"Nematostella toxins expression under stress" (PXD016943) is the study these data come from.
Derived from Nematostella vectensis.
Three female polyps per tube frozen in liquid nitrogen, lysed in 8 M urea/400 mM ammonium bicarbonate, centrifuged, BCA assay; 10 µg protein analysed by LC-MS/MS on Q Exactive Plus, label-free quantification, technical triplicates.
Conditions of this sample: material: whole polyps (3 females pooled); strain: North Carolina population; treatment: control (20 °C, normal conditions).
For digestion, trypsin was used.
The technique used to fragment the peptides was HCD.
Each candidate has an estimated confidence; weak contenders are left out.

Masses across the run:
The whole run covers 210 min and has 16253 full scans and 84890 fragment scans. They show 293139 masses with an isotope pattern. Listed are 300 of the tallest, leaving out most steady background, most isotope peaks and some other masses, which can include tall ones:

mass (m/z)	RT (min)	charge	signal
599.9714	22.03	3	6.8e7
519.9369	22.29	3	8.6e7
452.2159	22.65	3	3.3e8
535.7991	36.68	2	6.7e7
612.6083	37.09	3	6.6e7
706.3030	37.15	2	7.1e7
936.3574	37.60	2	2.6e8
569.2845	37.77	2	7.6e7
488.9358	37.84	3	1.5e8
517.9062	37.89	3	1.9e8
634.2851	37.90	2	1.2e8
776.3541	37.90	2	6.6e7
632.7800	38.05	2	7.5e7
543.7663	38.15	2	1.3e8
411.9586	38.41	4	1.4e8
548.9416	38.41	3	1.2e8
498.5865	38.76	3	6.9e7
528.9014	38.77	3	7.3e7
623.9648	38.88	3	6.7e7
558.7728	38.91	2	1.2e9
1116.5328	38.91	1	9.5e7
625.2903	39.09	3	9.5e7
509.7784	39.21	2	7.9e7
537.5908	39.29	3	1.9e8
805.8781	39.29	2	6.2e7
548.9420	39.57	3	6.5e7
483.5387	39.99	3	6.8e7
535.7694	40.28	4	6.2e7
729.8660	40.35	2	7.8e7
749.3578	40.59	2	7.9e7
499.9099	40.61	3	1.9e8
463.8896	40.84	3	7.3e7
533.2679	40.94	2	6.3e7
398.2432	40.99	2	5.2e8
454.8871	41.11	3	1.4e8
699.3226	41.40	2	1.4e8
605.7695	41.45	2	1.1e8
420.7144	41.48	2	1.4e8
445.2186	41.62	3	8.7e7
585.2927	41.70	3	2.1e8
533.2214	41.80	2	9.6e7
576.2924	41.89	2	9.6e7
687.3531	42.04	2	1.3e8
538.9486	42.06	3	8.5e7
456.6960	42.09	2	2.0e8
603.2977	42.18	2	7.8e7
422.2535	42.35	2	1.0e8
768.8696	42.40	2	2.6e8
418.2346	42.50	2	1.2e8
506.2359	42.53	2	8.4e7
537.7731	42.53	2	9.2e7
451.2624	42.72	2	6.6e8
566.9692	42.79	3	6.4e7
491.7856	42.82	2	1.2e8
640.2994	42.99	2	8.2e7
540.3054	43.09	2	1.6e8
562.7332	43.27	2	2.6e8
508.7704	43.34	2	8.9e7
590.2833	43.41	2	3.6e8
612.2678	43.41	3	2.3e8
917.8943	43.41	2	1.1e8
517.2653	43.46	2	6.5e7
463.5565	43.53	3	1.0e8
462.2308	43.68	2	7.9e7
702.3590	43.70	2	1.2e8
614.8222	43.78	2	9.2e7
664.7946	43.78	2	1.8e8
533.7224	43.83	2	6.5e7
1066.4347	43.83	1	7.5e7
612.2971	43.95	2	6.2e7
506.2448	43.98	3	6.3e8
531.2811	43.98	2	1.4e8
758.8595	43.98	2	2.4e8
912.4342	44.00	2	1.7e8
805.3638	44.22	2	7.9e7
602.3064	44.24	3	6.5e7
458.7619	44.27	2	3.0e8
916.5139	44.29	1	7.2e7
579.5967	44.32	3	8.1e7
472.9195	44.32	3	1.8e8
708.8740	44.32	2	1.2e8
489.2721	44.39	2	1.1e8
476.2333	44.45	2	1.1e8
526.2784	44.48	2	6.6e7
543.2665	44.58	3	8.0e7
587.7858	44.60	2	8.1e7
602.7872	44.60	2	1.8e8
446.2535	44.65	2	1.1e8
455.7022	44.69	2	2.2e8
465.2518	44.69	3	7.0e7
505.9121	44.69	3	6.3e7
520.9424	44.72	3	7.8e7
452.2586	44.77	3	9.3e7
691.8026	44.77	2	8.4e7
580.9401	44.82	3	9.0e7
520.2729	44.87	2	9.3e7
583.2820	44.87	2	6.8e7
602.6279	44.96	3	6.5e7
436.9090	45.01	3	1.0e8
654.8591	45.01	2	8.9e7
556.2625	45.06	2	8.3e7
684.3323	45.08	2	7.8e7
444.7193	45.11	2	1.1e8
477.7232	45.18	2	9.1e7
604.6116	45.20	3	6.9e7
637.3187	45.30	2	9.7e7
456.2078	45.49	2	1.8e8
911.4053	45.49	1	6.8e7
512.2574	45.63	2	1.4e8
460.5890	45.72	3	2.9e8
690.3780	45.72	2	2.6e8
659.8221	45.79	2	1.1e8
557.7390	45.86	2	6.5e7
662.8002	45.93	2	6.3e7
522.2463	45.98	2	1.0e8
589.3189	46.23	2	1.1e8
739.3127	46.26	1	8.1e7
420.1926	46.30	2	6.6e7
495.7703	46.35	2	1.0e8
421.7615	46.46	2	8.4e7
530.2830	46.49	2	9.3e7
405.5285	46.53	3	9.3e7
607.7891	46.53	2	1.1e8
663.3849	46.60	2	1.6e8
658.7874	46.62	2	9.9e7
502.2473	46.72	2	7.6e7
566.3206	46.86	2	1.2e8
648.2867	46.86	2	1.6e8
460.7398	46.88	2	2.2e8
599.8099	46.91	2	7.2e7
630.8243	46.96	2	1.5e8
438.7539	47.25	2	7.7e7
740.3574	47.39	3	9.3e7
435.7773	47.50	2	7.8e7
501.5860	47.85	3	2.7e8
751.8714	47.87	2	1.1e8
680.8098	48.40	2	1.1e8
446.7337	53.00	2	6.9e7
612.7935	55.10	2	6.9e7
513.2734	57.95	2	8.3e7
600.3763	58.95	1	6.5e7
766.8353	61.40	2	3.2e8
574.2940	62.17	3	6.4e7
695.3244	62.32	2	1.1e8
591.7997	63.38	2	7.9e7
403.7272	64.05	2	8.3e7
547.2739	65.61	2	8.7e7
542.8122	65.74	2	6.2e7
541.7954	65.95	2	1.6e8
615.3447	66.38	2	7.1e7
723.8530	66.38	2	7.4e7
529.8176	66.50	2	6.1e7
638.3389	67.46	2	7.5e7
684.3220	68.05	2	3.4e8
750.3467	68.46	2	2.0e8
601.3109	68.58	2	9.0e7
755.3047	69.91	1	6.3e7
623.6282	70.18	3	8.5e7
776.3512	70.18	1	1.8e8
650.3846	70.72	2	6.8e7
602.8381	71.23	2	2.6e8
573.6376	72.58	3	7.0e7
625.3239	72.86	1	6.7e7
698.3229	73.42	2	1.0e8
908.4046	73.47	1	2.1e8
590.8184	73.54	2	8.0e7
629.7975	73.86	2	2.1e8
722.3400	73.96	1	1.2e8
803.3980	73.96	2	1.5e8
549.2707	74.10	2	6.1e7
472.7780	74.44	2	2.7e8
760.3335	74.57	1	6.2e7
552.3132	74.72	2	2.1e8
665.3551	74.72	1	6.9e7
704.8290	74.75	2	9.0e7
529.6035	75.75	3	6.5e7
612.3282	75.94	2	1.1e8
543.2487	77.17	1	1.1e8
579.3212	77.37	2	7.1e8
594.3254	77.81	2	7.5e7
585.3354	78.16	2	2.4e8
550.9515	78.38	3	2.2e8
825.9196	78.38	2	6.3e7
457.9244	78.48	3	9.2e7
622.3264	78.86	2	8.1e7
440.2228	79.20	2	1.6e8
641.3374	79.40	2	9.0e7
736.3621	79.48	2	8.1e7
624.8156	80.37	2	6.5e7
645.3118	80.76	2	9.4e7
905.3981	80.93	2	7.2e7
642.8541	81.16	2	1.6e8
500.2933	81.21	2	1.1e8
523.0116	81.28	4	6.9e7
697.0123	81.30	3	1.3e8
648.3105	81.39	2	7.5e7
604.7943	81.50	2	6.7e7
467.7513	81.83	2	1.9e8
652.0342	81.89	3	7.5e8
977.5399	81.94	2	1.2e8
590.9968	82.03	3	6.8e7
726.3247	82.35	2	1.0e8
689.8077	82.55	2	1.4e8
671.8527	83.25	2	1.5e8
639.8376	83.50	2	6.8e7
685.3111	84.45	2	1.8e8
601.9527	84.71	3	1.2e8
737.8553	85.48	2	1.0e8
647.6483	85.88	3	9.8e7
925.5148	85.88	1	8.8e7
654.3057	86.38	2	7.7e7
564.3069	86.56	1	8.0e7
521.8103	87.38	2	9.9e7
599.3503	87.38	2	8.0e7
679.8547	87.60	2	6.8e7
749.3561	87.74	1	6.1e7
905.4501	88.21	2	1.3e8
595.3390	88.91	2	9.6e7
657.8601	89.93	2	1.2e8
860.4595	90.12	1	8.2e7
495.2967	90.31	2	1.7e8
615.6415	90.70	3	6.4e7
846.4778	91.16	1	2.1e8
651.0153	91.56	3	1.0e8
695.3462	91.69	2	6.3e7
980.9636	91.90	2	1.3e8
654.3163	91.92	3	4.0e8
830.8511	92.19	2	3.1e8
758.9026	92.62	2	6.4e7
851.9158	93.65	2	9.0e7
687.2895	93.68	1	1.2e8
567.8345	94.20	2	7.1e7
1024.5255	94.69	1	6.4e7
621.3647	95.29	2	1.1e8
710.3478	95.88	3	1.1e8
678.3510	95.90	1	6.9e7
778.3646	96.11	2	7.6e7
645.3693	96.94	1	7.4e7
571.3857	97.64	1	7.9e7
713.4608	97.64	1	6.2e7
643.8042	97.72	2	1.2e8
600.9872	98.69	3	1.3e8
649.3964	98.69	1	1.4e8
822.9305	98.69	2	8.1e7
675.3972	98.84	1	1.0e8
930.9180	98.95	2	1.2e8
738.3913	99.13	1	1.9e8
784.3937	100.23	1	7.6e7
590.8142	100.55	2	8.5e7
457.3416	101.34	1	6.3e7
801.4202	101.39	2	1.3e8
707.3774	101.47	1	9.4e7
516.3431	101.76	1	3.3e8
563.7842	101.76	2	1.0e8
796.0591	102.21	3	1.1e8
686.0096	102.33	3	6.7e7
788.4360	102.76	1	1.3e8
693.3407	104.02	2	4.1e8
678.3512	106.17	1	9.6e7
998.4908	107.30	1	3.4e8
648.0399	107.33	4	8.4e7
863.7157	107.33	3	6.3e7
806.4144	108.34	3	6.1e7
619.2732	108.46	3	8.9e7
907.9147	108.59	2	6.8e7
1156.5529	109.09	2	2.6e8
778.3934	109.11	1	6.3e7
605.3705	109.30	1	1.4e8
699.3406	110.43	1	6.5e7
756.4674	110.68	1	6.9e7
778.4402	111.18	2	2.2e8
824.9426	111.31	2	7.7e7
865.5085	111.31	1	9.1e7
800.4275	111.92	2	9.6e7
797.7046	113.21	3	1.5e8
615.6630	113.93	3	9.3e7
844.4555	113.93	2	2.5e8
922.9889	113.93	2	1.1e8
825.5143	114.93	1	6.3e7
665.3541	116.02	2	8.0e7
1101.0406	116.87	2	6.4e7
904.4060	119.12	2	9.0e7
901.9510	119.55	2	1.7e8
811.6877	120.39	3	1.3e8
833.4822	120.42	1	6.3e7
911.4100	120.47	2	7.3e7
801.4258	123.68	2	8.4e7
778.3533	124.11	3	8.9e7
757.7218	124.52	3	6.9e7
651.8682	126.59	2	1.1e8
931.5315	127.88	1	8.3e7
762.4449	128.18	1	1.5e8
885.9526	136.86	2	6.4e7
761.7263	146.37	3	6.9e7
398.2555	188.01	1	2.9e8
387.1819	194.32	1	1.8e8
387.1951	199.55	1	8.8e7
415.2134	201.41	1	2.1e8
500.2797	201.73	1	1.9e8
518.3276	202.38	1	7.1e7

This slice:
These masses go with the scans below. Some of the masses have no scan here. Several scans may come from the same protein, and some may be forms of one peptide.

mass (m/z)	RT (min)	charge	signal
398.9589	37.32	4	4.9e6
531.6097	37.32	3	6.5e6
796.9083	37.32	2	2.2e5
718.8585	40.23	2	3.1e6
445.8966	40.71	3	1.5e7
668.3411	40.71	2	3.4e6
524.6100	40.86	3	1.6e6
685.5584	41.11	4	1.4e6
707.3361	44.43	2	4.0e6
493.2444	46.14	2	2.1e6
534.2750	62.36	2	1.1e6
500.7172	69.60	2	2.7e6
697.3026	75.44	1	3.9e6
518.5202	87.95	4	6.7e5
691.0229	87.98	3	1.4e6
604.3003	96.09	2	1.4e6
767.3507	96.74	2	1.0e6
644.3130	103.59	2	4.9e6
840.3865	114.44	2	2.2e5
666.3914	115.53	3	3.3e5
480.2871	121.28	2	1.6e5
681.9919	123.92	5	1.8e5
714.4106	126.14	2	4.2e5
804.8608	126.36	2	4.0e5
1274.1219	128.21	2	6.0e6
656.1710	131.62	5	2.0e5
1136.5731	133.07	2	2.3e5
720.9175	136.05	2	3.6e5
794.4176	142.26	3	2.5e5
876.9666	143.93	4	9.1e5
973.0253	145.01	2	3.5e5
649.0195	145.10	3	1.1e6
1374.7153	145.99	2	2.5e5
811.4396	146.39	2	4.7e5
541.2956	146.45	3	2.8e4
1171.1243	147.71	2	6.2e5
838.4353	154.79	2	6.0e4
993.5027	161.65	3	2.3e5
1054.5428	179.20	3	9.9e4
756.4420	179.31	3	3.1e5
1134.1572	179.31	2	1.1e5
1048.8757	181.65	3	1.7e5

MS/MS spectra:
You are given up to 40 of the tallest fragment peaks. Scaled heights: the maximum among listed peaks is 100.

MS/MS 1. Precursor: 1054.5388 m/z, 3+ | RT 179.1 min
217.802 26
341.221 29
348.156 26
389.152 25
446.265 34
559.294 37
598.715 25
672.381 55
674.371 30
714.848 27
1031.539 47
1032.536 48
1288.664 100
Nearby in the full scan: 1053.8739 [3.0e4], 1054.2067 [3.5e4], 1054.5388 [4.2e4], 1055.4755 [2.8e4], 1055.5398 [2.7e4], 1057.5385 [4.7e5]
Potential peptides: {"NLLAM[+15.9949]LPEGPEVLQDAYGSIEDIVEAVEK isolated at M+3": "65%", "NLLAM[+15.9949]LPEGPEVLQ[+0.9840]DAYGSIEDIVEAVEK isolated at M+2": "20%"}
Deamidation and a 13C precursor both add about 1 Da.
Fragment matches for the leading candidate: b3 at 341.221, y4 at 446.265, b5 at 559.294, b6 at 672.381, y6 at 674.371, y9 at 1031.539, y9 isotope at 1032.536, y12 at 1288.664

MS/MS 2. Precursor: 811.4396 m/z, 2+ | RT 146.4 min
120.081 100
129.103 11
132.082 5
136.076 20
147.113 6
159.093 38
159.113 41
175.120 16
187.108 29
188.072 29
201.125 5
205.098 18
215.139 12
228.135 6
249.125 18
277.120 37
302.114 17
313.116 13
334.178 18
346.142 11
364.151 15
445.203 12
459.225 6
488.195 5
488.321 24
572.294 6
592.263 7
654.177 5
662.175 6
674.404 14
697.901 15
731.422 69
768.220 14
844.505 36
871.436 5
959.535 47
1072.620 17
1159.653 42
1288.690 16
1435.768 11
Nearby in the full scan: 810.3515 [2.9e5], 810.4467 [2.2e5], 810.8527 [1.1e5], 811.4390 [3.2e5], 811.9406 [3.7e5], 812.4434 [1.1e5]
Potential peptides: {"SVFESLDIGWSLLR": "99%"}
Fragment matches: imm(F) at 120.081, imm(W) at 159.093, a2 at 159.113, y1 at 175.120, b2 at 187.108, internal-SL at 201.125, internal-FE-CO at 249.125, internal-FE at 277.120, b3 at 334.178, internal-FES-H2O at 346.142, internal-FES at 364.151, y4 at 488.321, y5 at 674.404, y6 at 731.422, y7 at 844.505, y8 at 959.535, y9 at 1072.620, y10 at 1159.653, y11 at 1288.690, y12 at 1435.768

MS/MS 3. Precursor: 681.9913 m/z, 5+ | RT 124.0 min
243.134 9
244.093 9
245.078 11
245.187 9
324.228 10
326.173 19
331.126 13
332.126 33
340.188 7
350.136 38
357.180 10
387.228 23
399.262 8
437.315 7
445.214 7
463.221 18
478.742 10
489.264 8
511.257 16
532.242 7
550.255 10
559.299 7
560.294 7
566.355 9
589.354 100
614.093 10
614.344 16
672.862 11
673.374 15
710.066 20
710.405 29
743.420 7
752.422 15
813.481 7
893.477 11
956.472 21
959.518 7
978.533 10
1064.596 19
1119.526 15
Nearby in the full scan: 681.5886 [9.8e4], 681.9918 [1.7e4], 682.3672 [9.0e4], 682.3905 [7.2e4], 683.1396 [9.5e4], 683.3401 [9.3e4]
Potential peptides: unknown

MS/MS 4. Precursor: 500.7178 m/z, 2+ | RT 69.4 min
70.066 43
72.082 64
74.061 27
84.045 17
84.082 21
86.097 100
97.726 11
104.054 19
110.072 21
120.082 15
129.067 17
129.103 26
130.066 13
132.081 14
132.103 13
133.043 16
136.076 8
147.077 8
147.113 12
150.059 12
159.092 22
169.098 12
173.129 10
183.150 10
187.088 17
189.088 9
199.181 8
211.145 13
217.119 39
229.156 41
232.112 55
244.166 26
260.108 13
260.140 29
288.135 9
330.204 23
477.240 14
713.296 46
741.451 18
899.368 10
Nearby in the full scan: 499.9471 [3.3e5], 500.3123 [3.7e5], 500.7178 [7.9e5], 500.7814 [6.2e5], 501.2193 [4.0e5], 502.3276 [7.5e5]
Potential peptides: {"TWDRYEM": "40%"}
Fragment matches: a1 at 74.061, imm(E-H2O) at 84.045, imm(M) at 104.054, imm(Y) at 136.076, y1 at 150.059, imm(W) at 159.092, a2 at 260.140, b2 at 288.135, y5 at 713.296, y6 at 899.368

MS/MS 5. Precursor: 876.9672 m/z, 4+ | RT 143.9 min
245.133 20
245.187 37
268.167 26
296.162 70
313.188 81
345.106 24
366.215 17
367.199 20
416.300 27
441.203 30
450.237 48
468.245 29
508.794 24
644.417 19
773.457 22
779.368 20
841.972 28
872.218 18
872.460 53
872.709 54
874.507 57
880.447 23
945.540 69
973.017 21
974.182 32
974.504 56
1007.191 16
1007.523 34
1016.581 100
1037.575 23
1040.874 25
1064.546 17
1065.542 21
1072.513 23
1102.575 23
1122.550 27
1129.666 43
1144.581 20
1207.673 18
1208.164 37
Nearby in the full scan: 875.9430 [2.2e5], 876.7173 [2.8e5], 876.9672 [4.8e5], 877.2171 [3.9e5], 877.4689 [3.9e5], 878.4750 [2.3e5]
Potential peptides: {"QALATVNDYNPLMKDFPLDDLLAATELDKIR isolated at M+1": "98%"}
Fragment matches: internal-LM at 245.133, b3-NH3 at 296.162, b3 at 313.188, b4-H2O at 366.215, b4-NH3 at 367.199, y3 at 416.300, internal-PLDD at 441.203, b5-NH3 at 468.245, y9++ at 508.794, y5 at 644.417, y6 at 773.457, y15++ at 841.972, p-H2O++++ at 872.218, p-NH3++++ at 872.460, p-NH3++++ isotope at 872.709, y7 at 874.507, y8 at 945.540, y17++ at 973.017, y25+++ at 974.182, y26+++ at 1007.191, b18-H2O++ at 1007.523, y9 at 1016.581, y27+++ at 1040.874, y28+++ at 1064.546, b10-H2O at 1072.513, y19++ at 1102.575, b20-H2O++ at 1122.550, y10 at 1129.666, y21++ at 1207.673, y21++ isotope at 1208.164

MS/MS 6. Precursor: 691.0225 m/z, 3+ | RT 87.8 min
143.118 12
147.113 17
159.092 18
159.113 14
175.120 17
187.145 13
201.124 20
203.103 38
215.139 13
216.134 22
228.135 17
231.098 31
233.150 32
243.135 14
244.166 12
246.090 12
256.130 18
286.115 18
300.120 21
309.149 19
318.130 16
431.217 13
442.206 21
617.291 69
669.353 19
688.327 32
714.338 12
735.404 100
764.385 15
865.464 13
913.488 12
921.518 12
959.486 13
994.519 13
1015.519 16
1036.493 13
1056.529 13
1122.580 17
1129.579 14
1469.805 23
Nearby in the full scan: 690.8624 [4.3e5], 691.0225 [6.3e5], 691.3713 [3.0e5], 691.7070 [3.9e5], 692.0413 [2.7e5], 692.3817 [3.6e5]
Potential peptides: {"AKEALELMEPGTLAPSEER": "90%"}
Fragment matches: y1 at 175.120, internal-PGT at 256.130, y5++ at 309.149, y5 at 617.291, y6 at 688.327, y9 at 959.486, b9 at 1015.519, y10 at 1056.529

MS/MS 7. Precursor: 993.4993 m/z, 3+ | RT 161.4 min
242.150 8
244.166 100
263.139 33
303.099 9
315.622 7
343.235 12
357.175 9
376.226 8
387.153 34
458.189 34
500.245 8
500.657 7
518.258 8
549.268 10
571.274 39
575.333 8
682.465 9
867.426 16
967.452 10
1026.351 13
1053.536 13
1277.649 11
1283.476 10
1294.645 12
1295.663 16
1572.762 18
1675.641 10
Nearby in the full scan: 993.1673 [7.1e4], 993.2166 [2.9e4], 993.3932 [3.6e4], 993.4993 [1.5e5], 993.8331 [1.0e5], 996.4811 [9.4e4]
Potential peptides: {"ADEAAISEGLNEQEILIQ[+0.9840]SVYETMVPK": "80%", "ADEAAISEGLN[+0.9840]EQEILIQSVYETMVPK": "5%"}
Fragment matches for the leading candidate: y2 at 244.166, internal-VY at 263.139, y3 at 343.235, b4 at 387.153, b5 at 458.189, y9-H2O++ at 518.258, b6 at 571.274, y5 at 575.333, y7 at 867.426, y9 at 1053.536, y11-H2O at 1277.649, y11 at 1295.663

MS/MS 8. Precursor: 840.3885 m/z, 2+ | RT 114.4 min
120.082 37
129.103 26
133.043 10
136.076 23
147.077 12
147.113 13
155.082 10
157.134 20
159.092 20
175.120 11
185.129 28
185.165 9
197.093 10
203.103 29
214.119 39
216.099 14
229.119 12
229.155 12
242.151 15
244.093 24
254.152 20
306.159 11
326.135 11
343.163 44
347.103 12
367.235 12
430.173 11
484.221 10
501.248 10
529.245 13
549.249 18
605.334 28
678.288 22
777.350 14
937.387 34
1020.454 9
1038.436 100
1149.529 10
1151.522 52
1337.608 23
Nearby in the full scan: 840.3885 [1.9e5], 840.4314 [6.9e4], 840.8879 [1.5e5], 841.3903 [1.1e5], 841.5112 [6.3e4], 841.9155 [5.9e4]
Potential peptides: {"VNEWLTC[+57.0215]VENEMR": "99%"}
Fragment matches: imm(C(cam)) at 133.043, imm(W) at 159.092, y1 at 175.120, b2-NH3 at 197.093, b2 at 214.119, internal-NE-CO at 216.099, internal-VE at 229.119, internal-NE at 244.093, y2 at 306.159, b3-NH3 at 326.135, b3 at 343.163, internal-NEW at 430.173, a4 at 501.248, b4 at 529.245, y4 at 549.249, y5 at 678.288, y6 at 777.350, y7 at 937.387, y8 at 1038.436, y9 at 1151.522, y10 at 1337.608

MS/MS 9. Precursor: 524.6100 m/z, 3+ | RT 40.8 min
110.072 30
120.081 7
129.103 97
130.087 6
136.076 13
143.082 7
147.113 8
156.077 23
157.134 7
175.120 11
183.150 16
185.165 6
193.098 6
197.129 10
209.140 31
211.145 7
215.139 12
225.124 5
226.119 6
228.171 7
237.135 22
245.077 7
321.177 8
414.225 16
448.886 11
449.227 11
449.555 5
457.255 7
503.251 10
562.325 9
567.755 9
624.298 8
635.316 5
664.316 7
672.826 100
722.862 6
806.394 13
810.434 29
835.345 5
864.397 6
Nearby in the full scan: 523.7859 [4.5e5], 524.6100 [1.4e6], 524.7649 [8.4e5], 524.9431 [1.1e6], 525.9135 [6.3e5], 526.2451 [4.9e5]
Potential peptides: {"KVPLEEAEEESRR": "90%"}
Fragment matches: y1 at 175.120, b2-NH3 at 211.145, b2 at 228.171, y11+++ at 448.886, y9++ at 567.755, y10++ at 624.298, y11-NH3++ at 664.316, y11++ at 672.826

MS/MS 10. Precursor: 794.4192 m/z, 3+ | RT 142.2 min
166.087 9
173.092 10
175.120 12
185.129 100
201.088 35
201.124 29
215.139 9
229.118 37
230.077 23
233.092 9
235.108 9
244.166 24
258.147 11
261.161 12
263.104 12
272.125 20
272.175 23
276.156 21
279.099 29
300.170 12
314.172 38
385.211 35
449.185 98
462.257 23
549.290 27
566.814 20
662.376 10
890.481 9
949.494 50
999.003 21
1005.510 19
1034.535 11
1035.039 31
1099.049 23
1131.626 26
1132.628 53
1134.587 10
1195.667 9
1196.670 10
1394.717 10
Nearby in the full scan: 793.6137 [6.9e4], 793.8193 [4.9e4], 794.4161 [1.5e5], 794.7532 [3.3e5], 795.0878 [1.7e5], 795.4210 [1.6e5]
Potential peptides: {"LAEAVFNFQEKVDDLLSSVEK": "99%"}
Fragment matches: internal-AE-CO at 173.092, b2 at 185.129, internal-AE at 201.088, internal-LS at 201.124, internal-DL at 229.118, y2-H2O at 258.147, internal-AEA at 272.125, y2 at 276.156, b3 at 314.172, b4 at 385.211, y4 at 462.257, y5 at 549.290, y6 at 662.376, y8 at 890.481, y16++ at 949.494, y17++ at 999.003, y9 at 1005.510, y18++ at 1034.535, y19++ at 1099.049, y20++ at 1134.587

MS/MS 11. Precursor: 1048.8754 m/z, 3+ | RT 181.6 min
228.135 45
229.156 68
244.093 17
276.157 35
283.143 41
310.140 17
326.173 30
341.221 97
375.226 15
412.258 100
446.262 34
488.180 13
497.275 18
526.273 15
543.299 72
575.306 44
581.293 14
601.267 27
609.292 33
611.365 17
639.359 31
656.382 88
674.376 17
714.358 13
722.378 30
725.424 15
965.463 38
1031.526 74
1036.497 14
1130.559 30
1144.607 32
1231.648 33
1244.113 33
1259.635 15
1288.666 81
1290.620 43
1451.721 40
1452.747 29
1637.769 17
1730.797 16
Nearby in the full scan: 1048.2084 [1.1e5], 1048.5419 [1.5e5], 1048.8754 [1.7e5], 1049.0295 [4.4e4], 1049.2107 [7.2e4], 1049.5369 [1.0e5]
Potential peptides: {"NLLAMLPEGPEVLQDAYGSIEDIVEAVEK isolated at M+2": "99%"}
Fragment matches: b2 at 228.135, internal-QD at 244.093, y2 at 276.157, internal-PEV at 326.173, b3 at 341.221, y3 at 375.226, b4 at 412.258, y4 at 446.262, b5-NH3 at 526.273, b5 at 543.299, y5 at 575.306, internal-PEGPEV at 609.292, b6-NH3 at 639.359, b6 at 656.382, y6 at 674.376, y9 at 1031.526, y10 at 1144.607, y11 at 1231.648, y23++ at 1244.113, y12 at 1288.666, y13 at 1451.721

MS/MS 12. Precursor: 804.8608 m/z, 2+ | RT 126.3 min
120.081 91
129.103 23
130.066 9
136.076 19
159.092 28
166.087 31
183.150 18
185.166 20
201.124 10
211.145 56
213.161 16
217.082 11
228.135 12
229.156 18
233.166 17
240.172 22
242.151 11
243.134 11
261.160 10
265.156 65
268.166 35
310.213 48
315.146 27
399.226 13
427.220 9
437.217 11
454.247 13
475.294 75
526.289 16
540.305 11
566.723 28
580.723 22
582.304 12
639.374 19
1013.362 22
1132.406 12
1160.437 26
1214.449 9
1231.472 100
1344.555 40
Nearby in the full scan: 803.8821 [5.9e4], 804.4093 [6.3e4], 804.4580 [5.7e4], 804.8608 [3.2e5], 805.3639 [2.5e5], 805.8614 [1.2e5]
Potential peptides: {"GVMDDHEDNFAIVF": "90%"}
Fragment matches: imm(F) at 120.081, a2 at 129.103, y1 at 166.087, internal-IV-CO at 185.166, internal-IV at 213.161, y2 at 265.156, b10++ at 580.723, b9 at 1013.362, b10 at 1160.437, b11-NH3 at 1214.449, b11 at 1231.472, b12 at 1344.555

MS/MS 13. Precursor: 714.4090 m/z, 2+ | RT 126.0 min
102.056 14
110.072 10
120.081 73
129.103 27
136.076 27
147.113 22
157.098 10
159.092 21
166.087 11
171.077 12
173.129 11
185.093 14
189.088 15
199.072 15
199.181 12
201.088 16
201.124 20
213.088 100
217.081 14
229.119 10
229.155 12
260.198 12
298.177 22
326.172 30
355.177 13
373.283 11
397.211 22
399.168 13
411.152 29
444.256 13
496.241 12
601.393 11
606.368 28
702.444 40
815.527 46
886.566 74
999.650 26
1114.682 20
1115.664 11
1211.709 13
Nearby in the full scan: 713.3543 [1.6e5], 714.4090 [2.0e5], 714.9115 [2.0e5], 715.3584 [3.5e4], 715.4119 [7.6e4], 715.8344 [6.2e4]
Potential peptides: {"ESPDIALTLDILK": "99%"}
Fragment matches: a1 at 102.056, y1-H2O at 129.103, y1 at 147.113, internal-SP-CO at 157.098, internal-SP at 185.093, a2 at 189.088, b2-H2O at 199.072, internal-DI-CO at 201.124, internal-PD at 213.088, b2 at 217.081, internal-DI at 229.119, y2 at 260.198, internal-PDI at 326.172, y3 at 373.283, internal-PDIA at 397.211, b4-H2O at 411.152, y5 at 601.393, y11++ at 606.368, y6 at 702.444, y7 at 815.527, y8 at 886.566, y9 at 999.650, y10 at 1114.682

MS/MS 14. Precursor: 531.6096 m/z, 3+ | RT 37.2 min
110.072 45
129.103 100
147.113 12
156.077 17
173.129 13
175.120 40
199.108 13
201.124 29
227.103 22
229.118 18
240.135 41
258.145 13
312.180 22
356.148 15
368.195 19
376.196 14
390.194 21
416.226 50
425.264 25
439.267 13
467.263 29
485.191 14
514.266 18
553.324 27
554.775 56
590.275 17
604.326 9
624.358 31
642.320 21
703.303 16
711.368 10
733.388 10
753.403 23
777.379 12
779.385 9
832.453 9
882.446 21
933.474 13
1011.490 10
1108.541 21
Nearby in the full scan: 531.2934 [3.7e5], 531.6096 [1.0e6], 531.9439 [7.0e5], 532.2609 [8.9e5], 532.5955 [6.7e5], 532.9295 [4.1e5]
Potential peptides: {"EKGAVPEEEAQIHR": "99%"}
Fragment matches: imm(H) at 110.072, y1 at 175.120, internal-PE-CO at 199.108, internal-PE at 227.103, b2-H2O at 240.135, b2 at 258.145, y2 at 312.180, internal-PEE at 356.148, b4-H2O at 368.195, y3 at 425.264, b5-H2O at 467.263, internal-PEEE at 485.191, y4 at 553.324, y9++ at 554.775, y5 at 624.358, b7 at 711.368, y6 at 753.403, y7 at 882.446, y8 at 1011.490, y9 at 1108.541

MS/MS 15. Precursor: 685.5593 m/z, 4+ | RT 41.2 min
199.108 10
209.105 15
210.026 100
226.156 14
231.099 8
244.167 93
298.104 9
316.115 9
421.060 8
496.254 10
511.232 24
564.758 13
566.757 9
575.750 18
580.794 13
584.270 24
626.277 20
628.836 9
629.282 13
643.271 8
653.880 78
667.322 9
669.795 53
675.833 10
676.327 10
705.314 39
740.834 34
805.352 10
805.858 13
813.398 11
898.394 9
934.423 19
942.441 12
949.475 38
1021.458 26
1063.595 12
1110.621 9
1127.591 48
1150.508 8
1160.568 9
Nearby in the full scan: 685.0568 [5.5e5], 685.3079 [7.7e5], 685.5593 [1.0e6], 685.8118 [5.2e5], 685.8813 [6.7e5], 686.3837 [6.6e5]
Potential peptides: {"TPLKDEEEGEEAASTESGSDNEKER isolated at M+2": "90%"}
Fragment matches: b2 at 199.108, internal-EEG-H2O at 298.104, internal-EEG at 316.115, y9++ at 511.232, b10++ at 564.758, y10-H2O++ at 566.757, y10++ at 575.750, y11++ at 626.277, b11++ at 629.282, b6-NH3 at 667.322, y12++ at 669.795, y13++ at 705.314, y14++ at 740.834, y15++ at 805.352, y15++ isotope at 805.858, b7 at 813.398, y17++ at 898.394, y8 at 934.423, b8 at 942.441, y9 at 1021.458, y10 at 1150.508

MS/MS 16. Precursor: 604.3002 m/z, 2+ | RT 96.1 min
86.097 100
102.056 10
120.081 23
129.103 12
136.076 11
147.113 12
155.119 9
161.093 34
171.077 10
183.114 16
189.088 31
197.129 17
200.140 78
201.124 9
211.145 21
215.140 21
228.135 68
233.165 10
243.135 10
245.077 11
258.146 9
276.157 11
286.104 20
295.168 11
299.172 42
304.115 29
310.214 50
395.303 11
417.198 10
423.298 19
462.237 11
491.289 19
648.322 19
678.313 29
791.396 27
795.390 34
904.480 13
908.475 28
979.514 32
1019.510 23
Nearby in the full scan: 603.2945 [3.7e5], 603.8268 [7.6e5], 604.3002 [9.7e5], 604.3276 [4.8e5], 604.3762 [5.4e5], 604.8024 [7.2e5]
Potential peptides: {"TSDLLTDWEK": "99%"}
Fragment matches: imm(L/I) at 86.097, imm(E) at 102.056, y1-H2O at 129.103, y1 at 147.113, a2 at 161.093, b2-H2O at 171.077, b2 at 189.088, y2-H2O at 258.146, y2 at 276.157, b3-H2O at 286.104, b3 at 304.115, b4 at 417.198, y3 at 462.237, y5 at 678.313, y6 at 791.396, y7 at 904.480, y8 at 1019.510

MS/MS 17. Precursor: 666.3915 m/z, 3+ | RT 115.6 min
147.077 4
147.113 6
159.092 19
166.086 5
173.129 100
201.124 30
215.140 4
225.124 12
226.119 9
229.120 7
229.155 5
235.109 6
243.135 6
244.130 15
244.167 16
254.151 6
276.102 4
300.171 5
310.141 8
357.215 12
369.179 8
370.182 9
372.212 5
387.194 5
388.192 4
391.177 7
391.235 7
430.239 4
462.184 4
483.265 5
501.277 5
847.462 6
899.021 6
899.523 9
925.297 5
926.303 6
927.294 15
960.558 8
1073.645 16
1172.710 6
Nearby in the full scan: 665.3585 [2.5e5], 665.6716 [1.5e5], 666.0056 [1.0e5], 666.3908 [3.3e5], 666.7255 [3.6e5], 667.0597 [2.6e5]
Potential peptides: {"TVSGVNGPLVILDNVKFPK": "90%"}
Fragment matches: y1 at 147.113, a2 at 173.129, b2 at 201.124, internal-VSG-H2O at 226.119, internal-LD at 229.120, internal-VSG at 244.130, y2 at 244.167, y3 at 391.235, y17++ at 899.021, y17++ isotope at 899.523, y8 at 960.558, y9 at 1073.645, y10 at 1172.710

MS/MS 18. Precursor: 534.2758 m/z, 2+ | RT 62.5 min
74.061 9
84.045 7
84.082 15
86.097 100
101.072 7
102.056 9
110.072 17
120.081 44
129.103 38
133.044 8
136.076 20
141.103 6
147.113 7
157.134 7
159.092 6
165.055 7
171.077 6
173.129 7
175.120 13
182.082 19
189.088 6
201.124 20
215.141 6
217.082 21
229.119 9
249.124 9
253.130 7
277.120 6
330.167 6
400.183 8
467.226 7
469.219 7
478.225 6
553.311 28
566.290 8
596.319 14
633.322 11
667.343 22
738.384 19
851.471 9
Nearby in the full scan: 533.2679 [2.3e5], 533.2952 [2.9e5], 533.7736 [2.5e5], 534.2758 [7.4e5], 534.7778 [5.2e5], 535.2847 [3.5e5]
Potential peptides: {"TDLATVYER": "99%"}
Fragment matches: a1 at 74.061, imm(E-H2O) at 84.045, imm(L/I) at 86.097, imm(E) at 102.056, imm(Y) at 136.076, internal-TV-CO at 173.129, y1 at 175.120, a2 at 189.088, internal-TV at 201.124, b2 at 217.082, internal-DL at 229.119, b3 at 330.167, y3 at 467.226, y4 at 566.290, y5 at 667.343, y6 at 738.384, y7 at 851.471

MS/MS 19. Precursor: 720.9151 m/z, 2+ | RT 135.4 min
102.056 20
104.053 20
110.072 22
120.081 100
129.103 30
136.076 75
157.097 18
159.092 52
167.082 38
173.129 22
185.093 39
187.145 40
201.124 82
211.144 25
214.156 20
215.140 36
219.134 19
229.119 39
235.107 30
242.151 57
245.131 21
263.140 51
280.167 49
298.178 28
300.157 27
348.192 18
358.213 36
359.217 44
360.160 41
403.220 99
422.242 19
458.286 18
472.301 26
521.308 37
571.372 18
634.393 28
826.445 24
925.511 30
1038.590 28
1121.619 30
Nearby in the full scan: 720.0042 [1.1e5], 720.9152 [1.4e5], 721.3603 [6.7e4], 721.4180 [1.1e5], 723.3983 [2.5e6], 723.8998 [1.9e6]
Potential peptides: {"QIYPPINVLPSLS": "60%"}
Fragment matches: imm(Y) at 136.076, y2-H2O at 201.124, a2 at 214.156, y2 at 219.134, b2 at 242.151, internal-LPS-H2O at 280.167, internal-LPS at 298.178, y4 at 403.220, internal-PPIN at 422.242, internal-PPINV at 521.308, internal-PPINVL at 634.393, b7 at 826.445, b8 at 925.511, b9 at 1038.590

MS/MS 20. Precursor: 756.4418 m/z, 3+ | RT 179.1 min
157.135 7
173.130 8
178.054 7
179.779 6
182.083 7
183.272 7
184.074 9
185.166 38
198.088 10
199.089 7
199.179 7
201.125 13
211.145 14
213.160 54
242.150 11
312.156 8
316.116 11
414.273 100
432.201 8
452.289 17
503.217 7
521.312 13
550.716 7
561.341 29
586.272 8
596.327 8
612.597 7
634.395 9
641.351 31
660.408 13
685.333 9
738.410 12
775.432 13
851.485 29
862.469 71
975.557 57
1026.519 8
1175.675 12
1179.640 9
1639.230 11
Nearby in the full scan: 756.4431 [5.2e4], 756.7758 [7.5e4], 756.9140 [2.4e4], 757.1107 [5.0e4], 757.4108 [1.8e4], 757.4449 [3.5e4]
Potential peptides: {"LVAEDIPLLQSLLSDVFPGIK": "99%"}
Fragment matches: internal-SL-CO at 173.130, a2 at 185.166, internal-SL at 201.125, internal-IP at 211.145, b2 at 213.160, internal-LQ at 242.150, internal-AED at 316.116, y4 at 414.273, internal-PLLQ at 452.289, y5 at 561.341, b6 at 641.351, y6 at 660.408, b7 at 738.410, y7 at 775.432, b8 at 851.485, y8 at 862.469, y9 at 975.557, y11 at 1175.675, b11 at 1179.640

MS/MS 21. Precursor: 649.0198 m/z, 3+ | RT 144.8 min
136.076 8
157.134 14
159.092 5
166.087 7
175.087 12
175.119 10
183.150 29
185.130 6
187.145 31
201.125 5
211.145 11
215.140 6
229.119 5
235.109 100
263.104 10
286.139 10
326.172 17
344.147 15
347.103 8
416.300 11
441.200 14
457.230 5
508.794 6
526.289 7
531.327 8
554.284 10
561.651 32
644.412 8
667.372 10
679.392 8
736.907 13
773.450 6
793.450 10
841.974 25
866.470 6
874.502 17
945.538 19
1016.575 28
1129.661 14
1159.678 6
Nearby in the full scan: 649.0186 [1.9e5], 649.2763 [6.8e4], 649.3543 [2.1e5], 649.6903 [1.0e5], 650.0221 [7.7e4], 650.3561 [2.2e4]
Potential peptides: {"DFPLDDLLAATELDKIR": "99%"}
Fragment matches: internal-LA-CO at 157.134, y1 at 175.119, internal-PL-CO at 183.150, internal-LA at 185.130, internal-LD-CO at 201.125, internal-PL at 211.145, internal-LD at 229.119, a2 at 235.109, b2 at 263.104, internal-PLD at 326.172, internal-LDD at 344.147, y3 at 416.300, internal-PLDD at 441.200, internal-LDDL at 457.230, y9++ at 508.794, y4 at 531.327, internal-PLDDL at 554.284, y15+++ at 561.651, y5 at 644.412, internal-PLDDLL at 667.372, y12++ at 679.392, y13++ at 736.907, y6 at 773.450, y14++ at 793.450, y15++ at 841.974, y7 at 874.502, y8 at 945.538, y9 at 1016.575, y10 at 1129.661

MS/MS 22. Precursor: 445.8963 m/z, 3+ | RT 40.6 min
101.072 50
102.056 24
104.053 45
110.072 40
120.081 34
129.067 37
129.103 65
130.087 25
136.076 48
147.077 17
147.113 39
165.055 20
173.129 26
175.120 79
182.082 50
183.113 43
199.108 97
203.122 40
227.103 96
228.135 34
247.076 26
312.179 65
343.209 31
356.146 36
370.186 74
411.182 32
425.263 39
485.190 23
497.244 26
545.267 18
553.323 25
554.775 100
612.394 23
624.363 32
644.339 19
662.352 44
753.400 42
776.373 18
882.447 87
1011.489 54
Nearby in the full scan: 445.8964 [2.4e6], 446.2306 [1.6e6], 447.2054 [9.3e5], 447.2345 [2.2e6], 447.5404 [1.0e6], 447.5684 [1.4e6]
Against scan 14, this peptide measures about 257.14 Da lighter. Shared peaks include that scan's y2, y3, y4, y5, y6, y7, y8 and y9++.
Potential peptides: {"GAVPEEEAQIHR": "99%"}
Fragment matches: a2 at 101.072, imm(E) at 102.056, imm(H) at 110.072, b2 at 129.067, y1 at 175.120, internal-PE-CO at 199.108, internal-PE at 227.103, b3 at 228.135, y2 at 312.179, internal-PEE at 356.146, y9+++ at 370.186, y3 at 425.263, internal-PEEE at 485.190, y8-H2O++ at 497.244, y4 at 553.323, y9++ at 554.775, y5 at 624.363, y6 at 753.400, y7 at 882.447, y8 at 1011.489

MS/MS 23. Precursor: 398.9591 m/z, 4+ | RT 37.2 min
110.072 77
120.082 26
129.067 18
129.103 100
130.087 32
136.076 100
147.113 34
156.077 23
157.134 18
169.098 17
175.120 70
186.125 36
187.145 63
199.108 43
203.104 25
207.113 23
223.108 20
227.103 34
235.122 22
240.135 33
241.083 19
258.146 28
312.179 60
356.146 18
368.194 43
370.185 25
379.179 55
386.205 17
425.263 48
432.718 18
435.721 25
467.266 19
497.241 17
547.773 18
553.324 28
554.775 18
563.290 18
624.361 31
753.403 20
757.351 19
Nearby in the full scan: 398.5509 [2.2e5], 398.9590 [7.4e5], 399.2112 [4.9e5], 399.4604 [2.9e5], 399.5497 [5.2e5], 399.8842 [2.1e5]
The same neutral mass as scan 14, at another charge and at about the same time. The peaks in common include scan 14's b2, y1, y2, y3, y4, y5, y6 and y9++.
Potential peptides: {"EKGAVPEEEAQIHR": "99%"}
Fragment matches: imm(H) at 110.072, internal-GA at 129.067, y1 at 175.120, internal-KG at 186.125, internal-PE-CO at 199.108, internal-PE at 227.103, b2-H2O at 240.135, b2 at 258.146, y2 at 312.179, internal-PEE at 356.146, b4-H2O at 368.194, y9+++ at 370.185, b4 at 386.205, y3 at 425.263, y7-H2O++ at 432.718, b5-H2O at 467.266, y8-H2O++ at 497.241, y4 at 553.324, y9++ at 554.775, y5 at 624.361, y6 at 753.403

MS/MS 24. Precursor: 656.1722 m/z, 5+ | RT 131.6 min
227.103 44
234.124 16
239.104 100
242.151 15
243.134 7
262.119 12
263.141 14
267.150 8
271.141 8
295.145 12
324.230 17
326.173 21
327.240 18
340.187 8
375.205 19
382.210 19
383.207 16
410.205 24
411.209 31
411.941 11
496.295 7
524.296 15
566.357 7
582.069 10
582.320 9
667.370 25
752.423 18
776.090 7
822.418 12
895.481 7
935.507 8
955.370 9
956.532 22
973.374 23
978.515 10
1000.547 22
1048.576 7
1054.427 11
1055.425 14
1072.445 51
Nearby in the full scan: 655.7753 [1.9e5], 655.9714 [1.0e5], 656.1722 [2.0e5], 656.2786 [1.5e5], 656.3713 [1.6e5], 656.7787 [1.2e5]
Potential peptides: unassigned

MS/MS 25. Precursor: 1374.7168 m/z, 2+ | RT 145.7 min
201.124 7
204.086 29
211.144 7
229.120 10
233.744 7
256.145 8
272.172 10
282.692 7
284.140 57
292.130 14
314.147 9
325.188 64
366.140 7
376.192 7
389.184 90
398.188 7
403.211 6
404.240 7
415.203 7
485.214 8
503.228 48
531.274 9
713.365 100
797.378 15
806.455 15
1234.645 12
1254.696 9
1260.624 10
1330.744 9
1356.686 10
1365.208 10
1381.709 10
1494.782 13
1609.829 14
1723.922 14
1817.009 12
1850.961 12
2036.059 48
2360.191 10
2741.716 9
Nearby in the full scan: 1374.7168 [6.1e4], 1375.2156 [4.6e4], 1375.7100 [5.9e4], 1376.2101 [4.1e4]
Potential peptides: {"AIDRGPPVLAEDFLDIQGQPINPWS": "90%"}
Fragment matches: internal-ID-CO at 201.124, internal-PI at 211.144, internal-ID at 229.120, internal-PW-CO at 256.145, internal-PW at 284.140, y2 at 292.130, internal-QGQ at 314.147, internal-PIN at 325.188, y3 at 389.184, y4-H2O at 485.214, y4 at 503.228, y6 at 713.365, b8 at 806.455, b12 at 1234.645, b13 at 1381.709, b15 at 1609.829, b17 at 1850.961, b19 at 2036.059

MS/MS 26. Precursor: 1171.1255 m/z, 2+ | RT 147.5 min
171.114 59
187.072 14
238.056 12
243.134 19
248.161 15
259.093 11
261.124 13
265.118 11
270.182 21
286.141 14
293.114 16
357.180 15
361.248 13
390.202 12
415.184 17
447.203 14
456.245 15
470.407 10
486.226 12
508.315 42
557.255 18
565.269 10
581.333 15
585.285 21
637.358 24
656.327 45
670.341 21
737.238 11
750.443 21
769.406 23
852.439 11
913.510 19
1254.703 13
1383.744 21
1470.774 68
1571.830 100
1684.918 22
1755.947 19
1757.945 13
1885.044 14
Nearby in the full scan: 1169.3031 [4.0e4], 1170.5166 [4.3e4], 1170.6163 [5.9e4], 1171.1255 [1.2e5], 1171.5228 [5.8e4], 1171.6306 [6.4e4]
Potential peptides: {"AVVGEEALTSEDLLYLEFLTK isolated at M+1": "99%"}
Fragment matches: b2 at 171.114, internal-GE at 187.072, internal-LE at 243.134, y2 at 248.161, internal-EE at 259.093, b3 at 270.182, internal-VGE at 286.141, y3 at 361.248, internal-LEF at 390.202, internal-VGEE at 415.184, b5 at 456.245, y4 at 508.315, b6 at 585.285, y5 at 637.358, b7 at 656.327, y6 at 750.443, b8 at 769.406, b9-H2O at 852.439, y7 at 913.510, y10 at 1254.703, y11 at 1383.744, y12 at 1470.774, y13 at 1571.830, y14 at 1684.918, y15 at 1755.947

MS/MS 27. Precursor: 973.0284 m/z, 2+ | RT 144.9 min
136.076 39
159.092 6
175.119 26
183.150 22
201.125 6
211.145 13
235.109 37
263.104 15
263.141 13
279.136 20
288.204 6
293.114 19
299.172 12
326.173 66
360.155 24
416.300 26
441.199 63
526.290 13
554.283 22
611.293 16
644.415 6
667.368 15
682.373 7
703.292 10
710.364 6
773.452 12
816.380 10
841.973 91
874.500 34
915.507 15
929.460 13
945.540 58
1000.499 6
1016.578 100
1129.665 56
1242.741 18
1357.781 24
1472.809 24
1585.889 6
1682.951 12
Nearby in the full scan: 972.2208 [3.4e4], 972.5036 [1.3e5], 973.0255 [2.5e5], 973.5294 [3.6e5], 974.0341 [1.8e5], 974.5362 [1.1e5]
The same neutral mass as scan 21, in a different charge state and at about the same time. Recurring here: scan 21's y3, y5, y6, y7, y8, y9, y10 and y15++.
Potential peptides: {"DFPLDDLLAATELDKIR": "99%"}
Fragment matches: y1 at 175.119, internal-PL-CO at 183.150, internal-PL at 211.145, a2 at 235.109, b2 at 263.104, y2 at 288.204, internal-PLD at 326.173, b3 at 360.155, y3 at 416.300, internal-PLDD at 441.199, internal-PLDDL at 554.283, y5 at 644.415, internal-PLDDLL at 667.368, b6 at 703.292, y6 at 773.452, b7 at 816.380, y15++ at 841.973, y7 at 874.500, y16++ at 915.507, b8 at 929.460, y8 at 945.540, b9 at 1000.499, y9 at 1016.578, y10 at 1129.665, y11 at 1242.741, y12 at 1357.781, y13 at 1472.809, y14 at 1585.889, y15 at 1682.951

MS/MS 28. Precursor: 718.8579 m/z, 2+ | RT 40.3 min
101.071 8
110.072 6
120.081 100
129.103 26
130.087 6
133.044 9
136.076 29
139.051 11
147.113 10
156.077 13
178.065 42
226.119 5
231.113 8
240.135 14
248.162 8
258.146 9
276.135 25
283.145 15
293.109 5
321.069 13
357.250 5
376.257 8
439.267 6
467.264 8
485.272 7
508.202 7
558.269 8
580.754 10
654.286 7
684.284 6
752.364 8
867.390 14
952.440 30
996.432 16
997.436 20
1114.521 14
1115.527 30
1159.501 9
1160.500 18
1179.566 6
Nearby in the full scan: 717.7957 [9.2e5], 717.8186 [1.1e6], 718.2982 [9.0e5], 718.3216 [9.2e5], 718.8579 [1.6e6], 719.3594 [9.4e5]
Against scan 14, this peptide measures about 156.11 Da lighter. Recurring here: scan 14's b2. Shifted by that mass: scan 14's y2 to 156.077 (y1 here), y9 to 952.440 (y8 here).
Potential peptides: {"EKGAVPEEEAQIH": "70%"}
Fragment matches: imm(Q) at 101.071, imm(H) at 110.072, y1 at 156.077, b2-H2O at 240.135, b2 at 258.146, b5-H2O at 467.264, b5 at 485.272, y8 at 952.440, y11 at 1179.566

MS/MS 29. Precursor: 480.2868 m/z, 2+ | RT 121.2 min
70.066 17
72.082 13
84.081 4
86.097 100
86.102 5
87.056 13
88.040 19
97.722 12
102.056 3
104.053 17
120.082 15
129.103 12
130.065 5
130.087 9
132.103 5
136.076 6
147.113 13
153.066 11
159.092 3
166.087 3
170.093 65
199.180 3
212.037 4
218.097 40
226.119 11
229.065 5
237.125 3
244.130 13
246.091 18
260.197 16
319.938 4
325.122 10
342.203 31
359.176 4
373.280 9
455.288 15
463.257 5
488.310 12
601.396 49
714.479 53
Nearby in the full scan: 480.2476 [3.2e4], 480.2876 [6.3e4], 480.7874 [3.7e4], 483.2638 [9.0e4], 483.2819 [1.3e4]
Potential peptides: {"NMLIVELK": "98%"}
Fragment matches: imm(V) at 72.082, imm(K-NH3) at 84.081, imm(L/I) at 86.097, a1 at 87.056, imm(E) at 102.056, imm(M) at 104.053, y1-H2O at 129.103, y1-NH3 at 130.087, y1 at 147.113, a2 at 218.097, b2-NH3 at 229.065, b2 at 246.091, y2 at 260.197, internal-IVE at 342.203, b3 at 359.176, internal-LIVE at 455.288, y4 at 488.310, y5 at 601.396, y6 at 714.479

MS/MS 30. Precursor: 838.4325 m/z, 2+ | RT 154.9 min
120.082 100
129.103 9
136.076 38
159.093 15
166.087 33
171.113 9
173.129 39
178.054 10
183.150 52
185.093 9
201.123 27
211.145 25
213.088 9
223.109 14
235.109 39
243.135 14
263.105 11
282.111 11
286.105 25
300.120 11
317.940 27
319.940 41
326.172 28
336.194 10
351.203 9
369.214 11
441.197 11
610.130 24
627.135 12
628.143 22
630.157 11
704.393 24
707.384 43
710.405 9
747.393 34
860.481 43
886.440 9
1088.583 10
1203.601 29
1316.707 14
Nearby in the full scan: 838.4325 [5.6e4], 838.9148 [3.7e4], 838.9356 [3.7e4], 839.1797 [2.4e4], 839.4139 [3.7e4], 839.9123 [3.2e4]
Compared with scan 21, this peptide measures about 269.19 Da lighter. The peaks in common include scan 21's b2. Moved by the same mass, divided by the ion's charge: that scan's y9 to 747.393 (y7 here), y10 to 860.481 (y8 here), y15++ to 707.384 (y13++ here).
Potential peptides: {"DFPLDDLLAATELDK": "90%"}
Fragment matches: imm(F) at 120.082, y1-H2O at 129.103, a2 at 235.109, b2 at 263.105, internal-PLD at 326.172, y13++ at 707.384, y7 at 747.393, y8 at 860.481, y10 at 1088.583, y12 at 1316.707

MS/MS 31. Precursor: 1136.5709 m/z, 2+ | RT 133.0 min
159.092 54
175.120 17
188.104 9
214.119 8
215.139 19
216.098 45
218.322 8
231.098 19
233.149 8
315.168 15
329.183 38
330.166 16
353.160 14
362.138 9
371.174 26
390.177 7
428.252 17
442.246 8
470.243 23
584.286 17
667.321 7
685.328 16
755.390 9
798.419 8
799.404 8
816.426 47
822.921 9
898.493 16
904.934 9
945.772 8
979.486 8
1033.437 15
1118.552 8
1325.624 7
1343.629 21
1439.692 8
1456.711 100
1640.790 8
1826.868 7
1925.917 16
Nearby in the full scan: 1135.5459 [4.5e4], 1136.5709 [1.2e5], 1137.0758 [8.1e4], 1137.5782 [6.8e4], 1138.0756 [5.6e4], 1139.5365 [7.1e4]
Potential peptides: {"AVDELNLHSYSNLPSWVNTL": "90%"}
Fragment matches: imm(W) at 159.092, internal-NT-CO at 188.104, internal-VN at 214.119, y2-H2O at 215.139, internal-NT at 216.098, y2 at 233.149, internal-SNL at 315.168, y3-H2O at 329.183, y3-NH3 at 330.166, internal-PSW-H2O at 353.160, internal-PSW at 371.174, y4-H2O at 428.252, internal-PSWV at 470.243, internal-PSWVN at 584.286, internal-PSWVNT at 685.328, b7 at 755.390, y7-H2O at 798.419, y7-NH3 at 799.404, y7 at 816.426, b16-H2O++ at 904.934, b9 at 979.486, b12-H2O at 1325.624, b12 at 1343.629, b13-NH3 at 1439.692, b13 at 1456.711, b15 at 1640.790, b16 at 1826.868, b17 at 1925.917

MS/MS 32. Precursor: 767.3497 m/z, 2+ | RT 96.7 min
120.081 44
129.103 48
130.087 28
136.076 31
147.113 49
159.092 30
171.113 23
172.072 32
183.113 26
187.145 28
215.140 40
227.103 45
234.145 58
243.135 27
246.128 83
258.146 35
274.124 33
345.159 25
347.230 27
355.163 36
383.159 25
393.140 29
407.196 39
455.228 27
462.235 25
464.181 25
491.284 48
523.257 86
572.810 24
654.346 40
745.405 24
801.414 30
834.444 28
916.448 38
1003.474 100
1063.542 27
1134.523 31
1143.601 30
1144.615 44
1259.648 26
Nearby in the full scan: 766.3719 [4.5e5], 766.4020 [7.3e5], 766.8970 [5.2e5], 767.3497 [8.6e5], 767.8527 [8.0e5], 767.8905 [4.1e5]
Potential peptides: {"LGDNMSDFYGSISK": "90%"}
Fragment matches: imm(F) at 120.081, y1-H2O at 129.103, y1-NH3 at 130.087, imm(Y) at 136.076, y1 at 147.113, b2 at 171.113, y2 at 234.145, a3 at 258.146, y3 at 347.230, b4-NH3 at 383.159, y5 at 491.284, y6 at 654.346, y7 at 801.414, y8 at 916.448, y9 at 1003.474, y10 at 1134.523

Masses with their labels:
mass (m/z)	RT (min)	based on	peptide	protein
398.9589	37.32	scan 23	EKGAVPEEEAQIHR	Small ribosomal subunit protein uS10 (A7SES9)
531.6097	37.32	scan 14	EKGAVPEEEAQIHR	Small ribosomal subunit protein uS10 (A7SES9)
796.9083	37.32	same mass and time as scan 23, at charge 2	EKGAVPEEEAQIHR	Small ribosomal subunit protein uS10 (A7SES9)
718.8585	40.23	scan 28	EKGAVPEEEAQIH (uncertain)	Small ribosomal subunit protein uS10 (A7SES9), if the peptide is right
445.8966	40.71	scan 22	GAVPEEEAQIHR	Small ribosomal subunit protein uS10 (A7SES9)
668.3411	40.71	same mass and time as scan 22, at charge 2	GAVPEEEAQIHR	Small ribosomal subunit protein uS10 (A7SES9)
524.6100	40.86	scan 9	KVPLEEAEEESRR	Dynein heavy chain, cytoplasmic (A7RXA1)
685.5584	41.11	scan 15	TPLKDEEEGEEAASTESGSDNEKER isolated at M+2	Dynein heavy chain, cytoplasmic (A7RXA1)
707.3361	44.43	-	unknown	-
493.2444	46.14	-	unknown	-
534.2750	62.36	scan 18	TDLATVYER	Vacuolar proton pump subunit B (A7S0L1)
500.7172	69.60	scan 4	TWDRYEM (only a guess)	Small ribosomal subunit protein uS10 (A7SES9), if the peptide is right
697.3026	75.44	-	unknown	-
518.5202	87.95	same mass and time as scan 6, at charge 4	AKEALELMEPGTLAPSEER	Dynein heavy chain, cytoplasmic (A7RXA1)
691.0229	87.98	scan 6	AKEALELMEPGTLAPSEER	Dynein heavy chain, cytoplasmic (A7RXA1)
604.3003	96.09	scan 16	TSDLLTDWEK	Dynein heavy chain, cytoplasmic (A7RXA1)
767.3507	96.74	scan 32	LGDNMSDFYGSISK	Dynein heavy chain, cytoplasmic (A7RXA1)
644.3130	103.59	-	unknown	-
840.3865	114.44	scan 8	VNEWLTC[+57.0215]VENEMR	Dynein heavy chain, cytoplasmic (A7RXA1)
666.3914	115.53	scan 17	TVSGVNGPLVILDNVKFPK	Vacuolar proton pump subunit B (A7S0L1)
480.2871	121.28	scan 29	NMLIVELK	Dynein heavy chain, cytoplasmic (A7RXA1)
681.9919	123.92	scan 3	unknown	-
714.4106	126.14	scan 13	ESPDIALTLDILK	Dynein heavy chain, cytoplasmic (A7RXA1)
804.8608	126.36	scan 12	GVMDDHEDNFAIVF	Vacuolar proton pump subunit B (A7S0L1)
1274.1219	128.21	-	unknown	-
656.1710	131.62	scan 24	unknown	-
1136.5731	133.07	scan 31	AVDELNLHSYSNLPSWVNTL	Dynein heavy chain, cytoplasmic (A7RXA1)
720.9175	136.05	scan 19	QIYPPINVLPSLS (uncertain)	Vacuolar proton pump subunit B (A7S0L1), if the peptide is right
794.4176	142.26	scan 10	LAEAVFNFQEKVDDLLSSVEK	Dynein heavy chain, cytoplasmic (A7RXA1)
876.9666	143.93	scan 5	QALATVNDYNPLMKDFPLDDLLAATELDKIR isolated at M+1	Dynein heavy chain, cytoplasmic (A7RXA1)
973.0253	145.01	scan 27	DFPLDDLLAATELDKIR	Dynein heavy chain, cytoplasmic (A7RXA1)
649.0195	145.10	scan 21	DFPLDDLLAATELDKIR	Dynein heavy chain, cytoplasmic (A7RXA1)
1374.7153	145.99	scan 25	AIDRGPPVLAEDFLDIQGQPINPWS	Vacuolar proton pump subunit B (A7S0L1)
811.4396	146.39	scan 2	SVFESLDIGWSLLR	Vacuolar proton pump subunit B (A7S0L1)
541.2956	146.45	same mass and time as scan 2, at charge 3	SVFESLDIGWSLLR	Vacuolar proton pump subunit B (A7S0L1)
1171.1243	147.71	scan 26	AVVGEEALTSEDLLYLEFLTK isolated at M+1	Vacuolar proton pump subunit B (A7S0L1)
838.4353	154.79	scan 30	DFPLDDLLAATELDK	Dynein heavy chain, cytoplasmic (A7RXA1)
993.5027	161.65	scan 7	ADEAAISEGLNEQEILIQ[+0.9840]SVYETMVPK (uncertain)	Dynein heavy chain, cytoplasmic (A7RXA1)
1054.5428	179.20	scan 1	NLLAM[+15.9949]LPEGPEVLQDAYGSIEDIVEAVEK isolated at M+3 (uncertain)	Dynein heavy chain, cytoplasmic (A7RXA1)
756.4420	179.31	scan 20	LVAEDIPLLQSLLSDVFPGIK	Dynein heavy chain, cytoplasmic (A7RXA1)
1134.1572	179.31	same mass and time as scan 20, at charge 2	LVAEDIPLLQSLLSDVFPGIK	Dynein heavy chain, cytoplasmic (A7RXA1)
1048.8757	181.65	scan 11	NLLAMLPEGPEVLQDAYGSIEDIVEAVEK isolated at M+2	Dynein heavy chain, cytoplasmic (A7RXA1)

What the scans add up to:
- Scans 1, 5, 6, 7, 8, 9, 10, 11, 13, 15, 16, 20, 21, 27, 29, 30, 31 and 32: 16 peptides of Dynein heavy chain, cytoplasmic (NEMVEDRAFT_v1g241316, A7RXA1). These scans cover residues 74-98, 295-307, 326-356, 843-863, 891-910, 1027-1055, 1141-1154, 1260-1269, 1306-1324, 1403-1410, 1704-1716, 2124-2171 and 2386-2398 of its 4655 residues.
- Scans 2, 12, 17, 18, 25 and 26: 6 peptides of Vacuolar proton pump subunit B (NEMVEDRAFT_v1g99968, A7S0L1). These scans cover residues 30-48, 119-143, 199-212, 310-318, 418-438 and 453-466 of its 491 residues. Scan 19 may belong here too.
- Scans 14, 22 and 23: 2 peptides of Small ribosomal subunit protein uS10 (NEMVEDRAFT_v1g188999, A7SES9). These scans cover residues 6-19 of its 119 residues. Scans 4 and 28 may belong here too.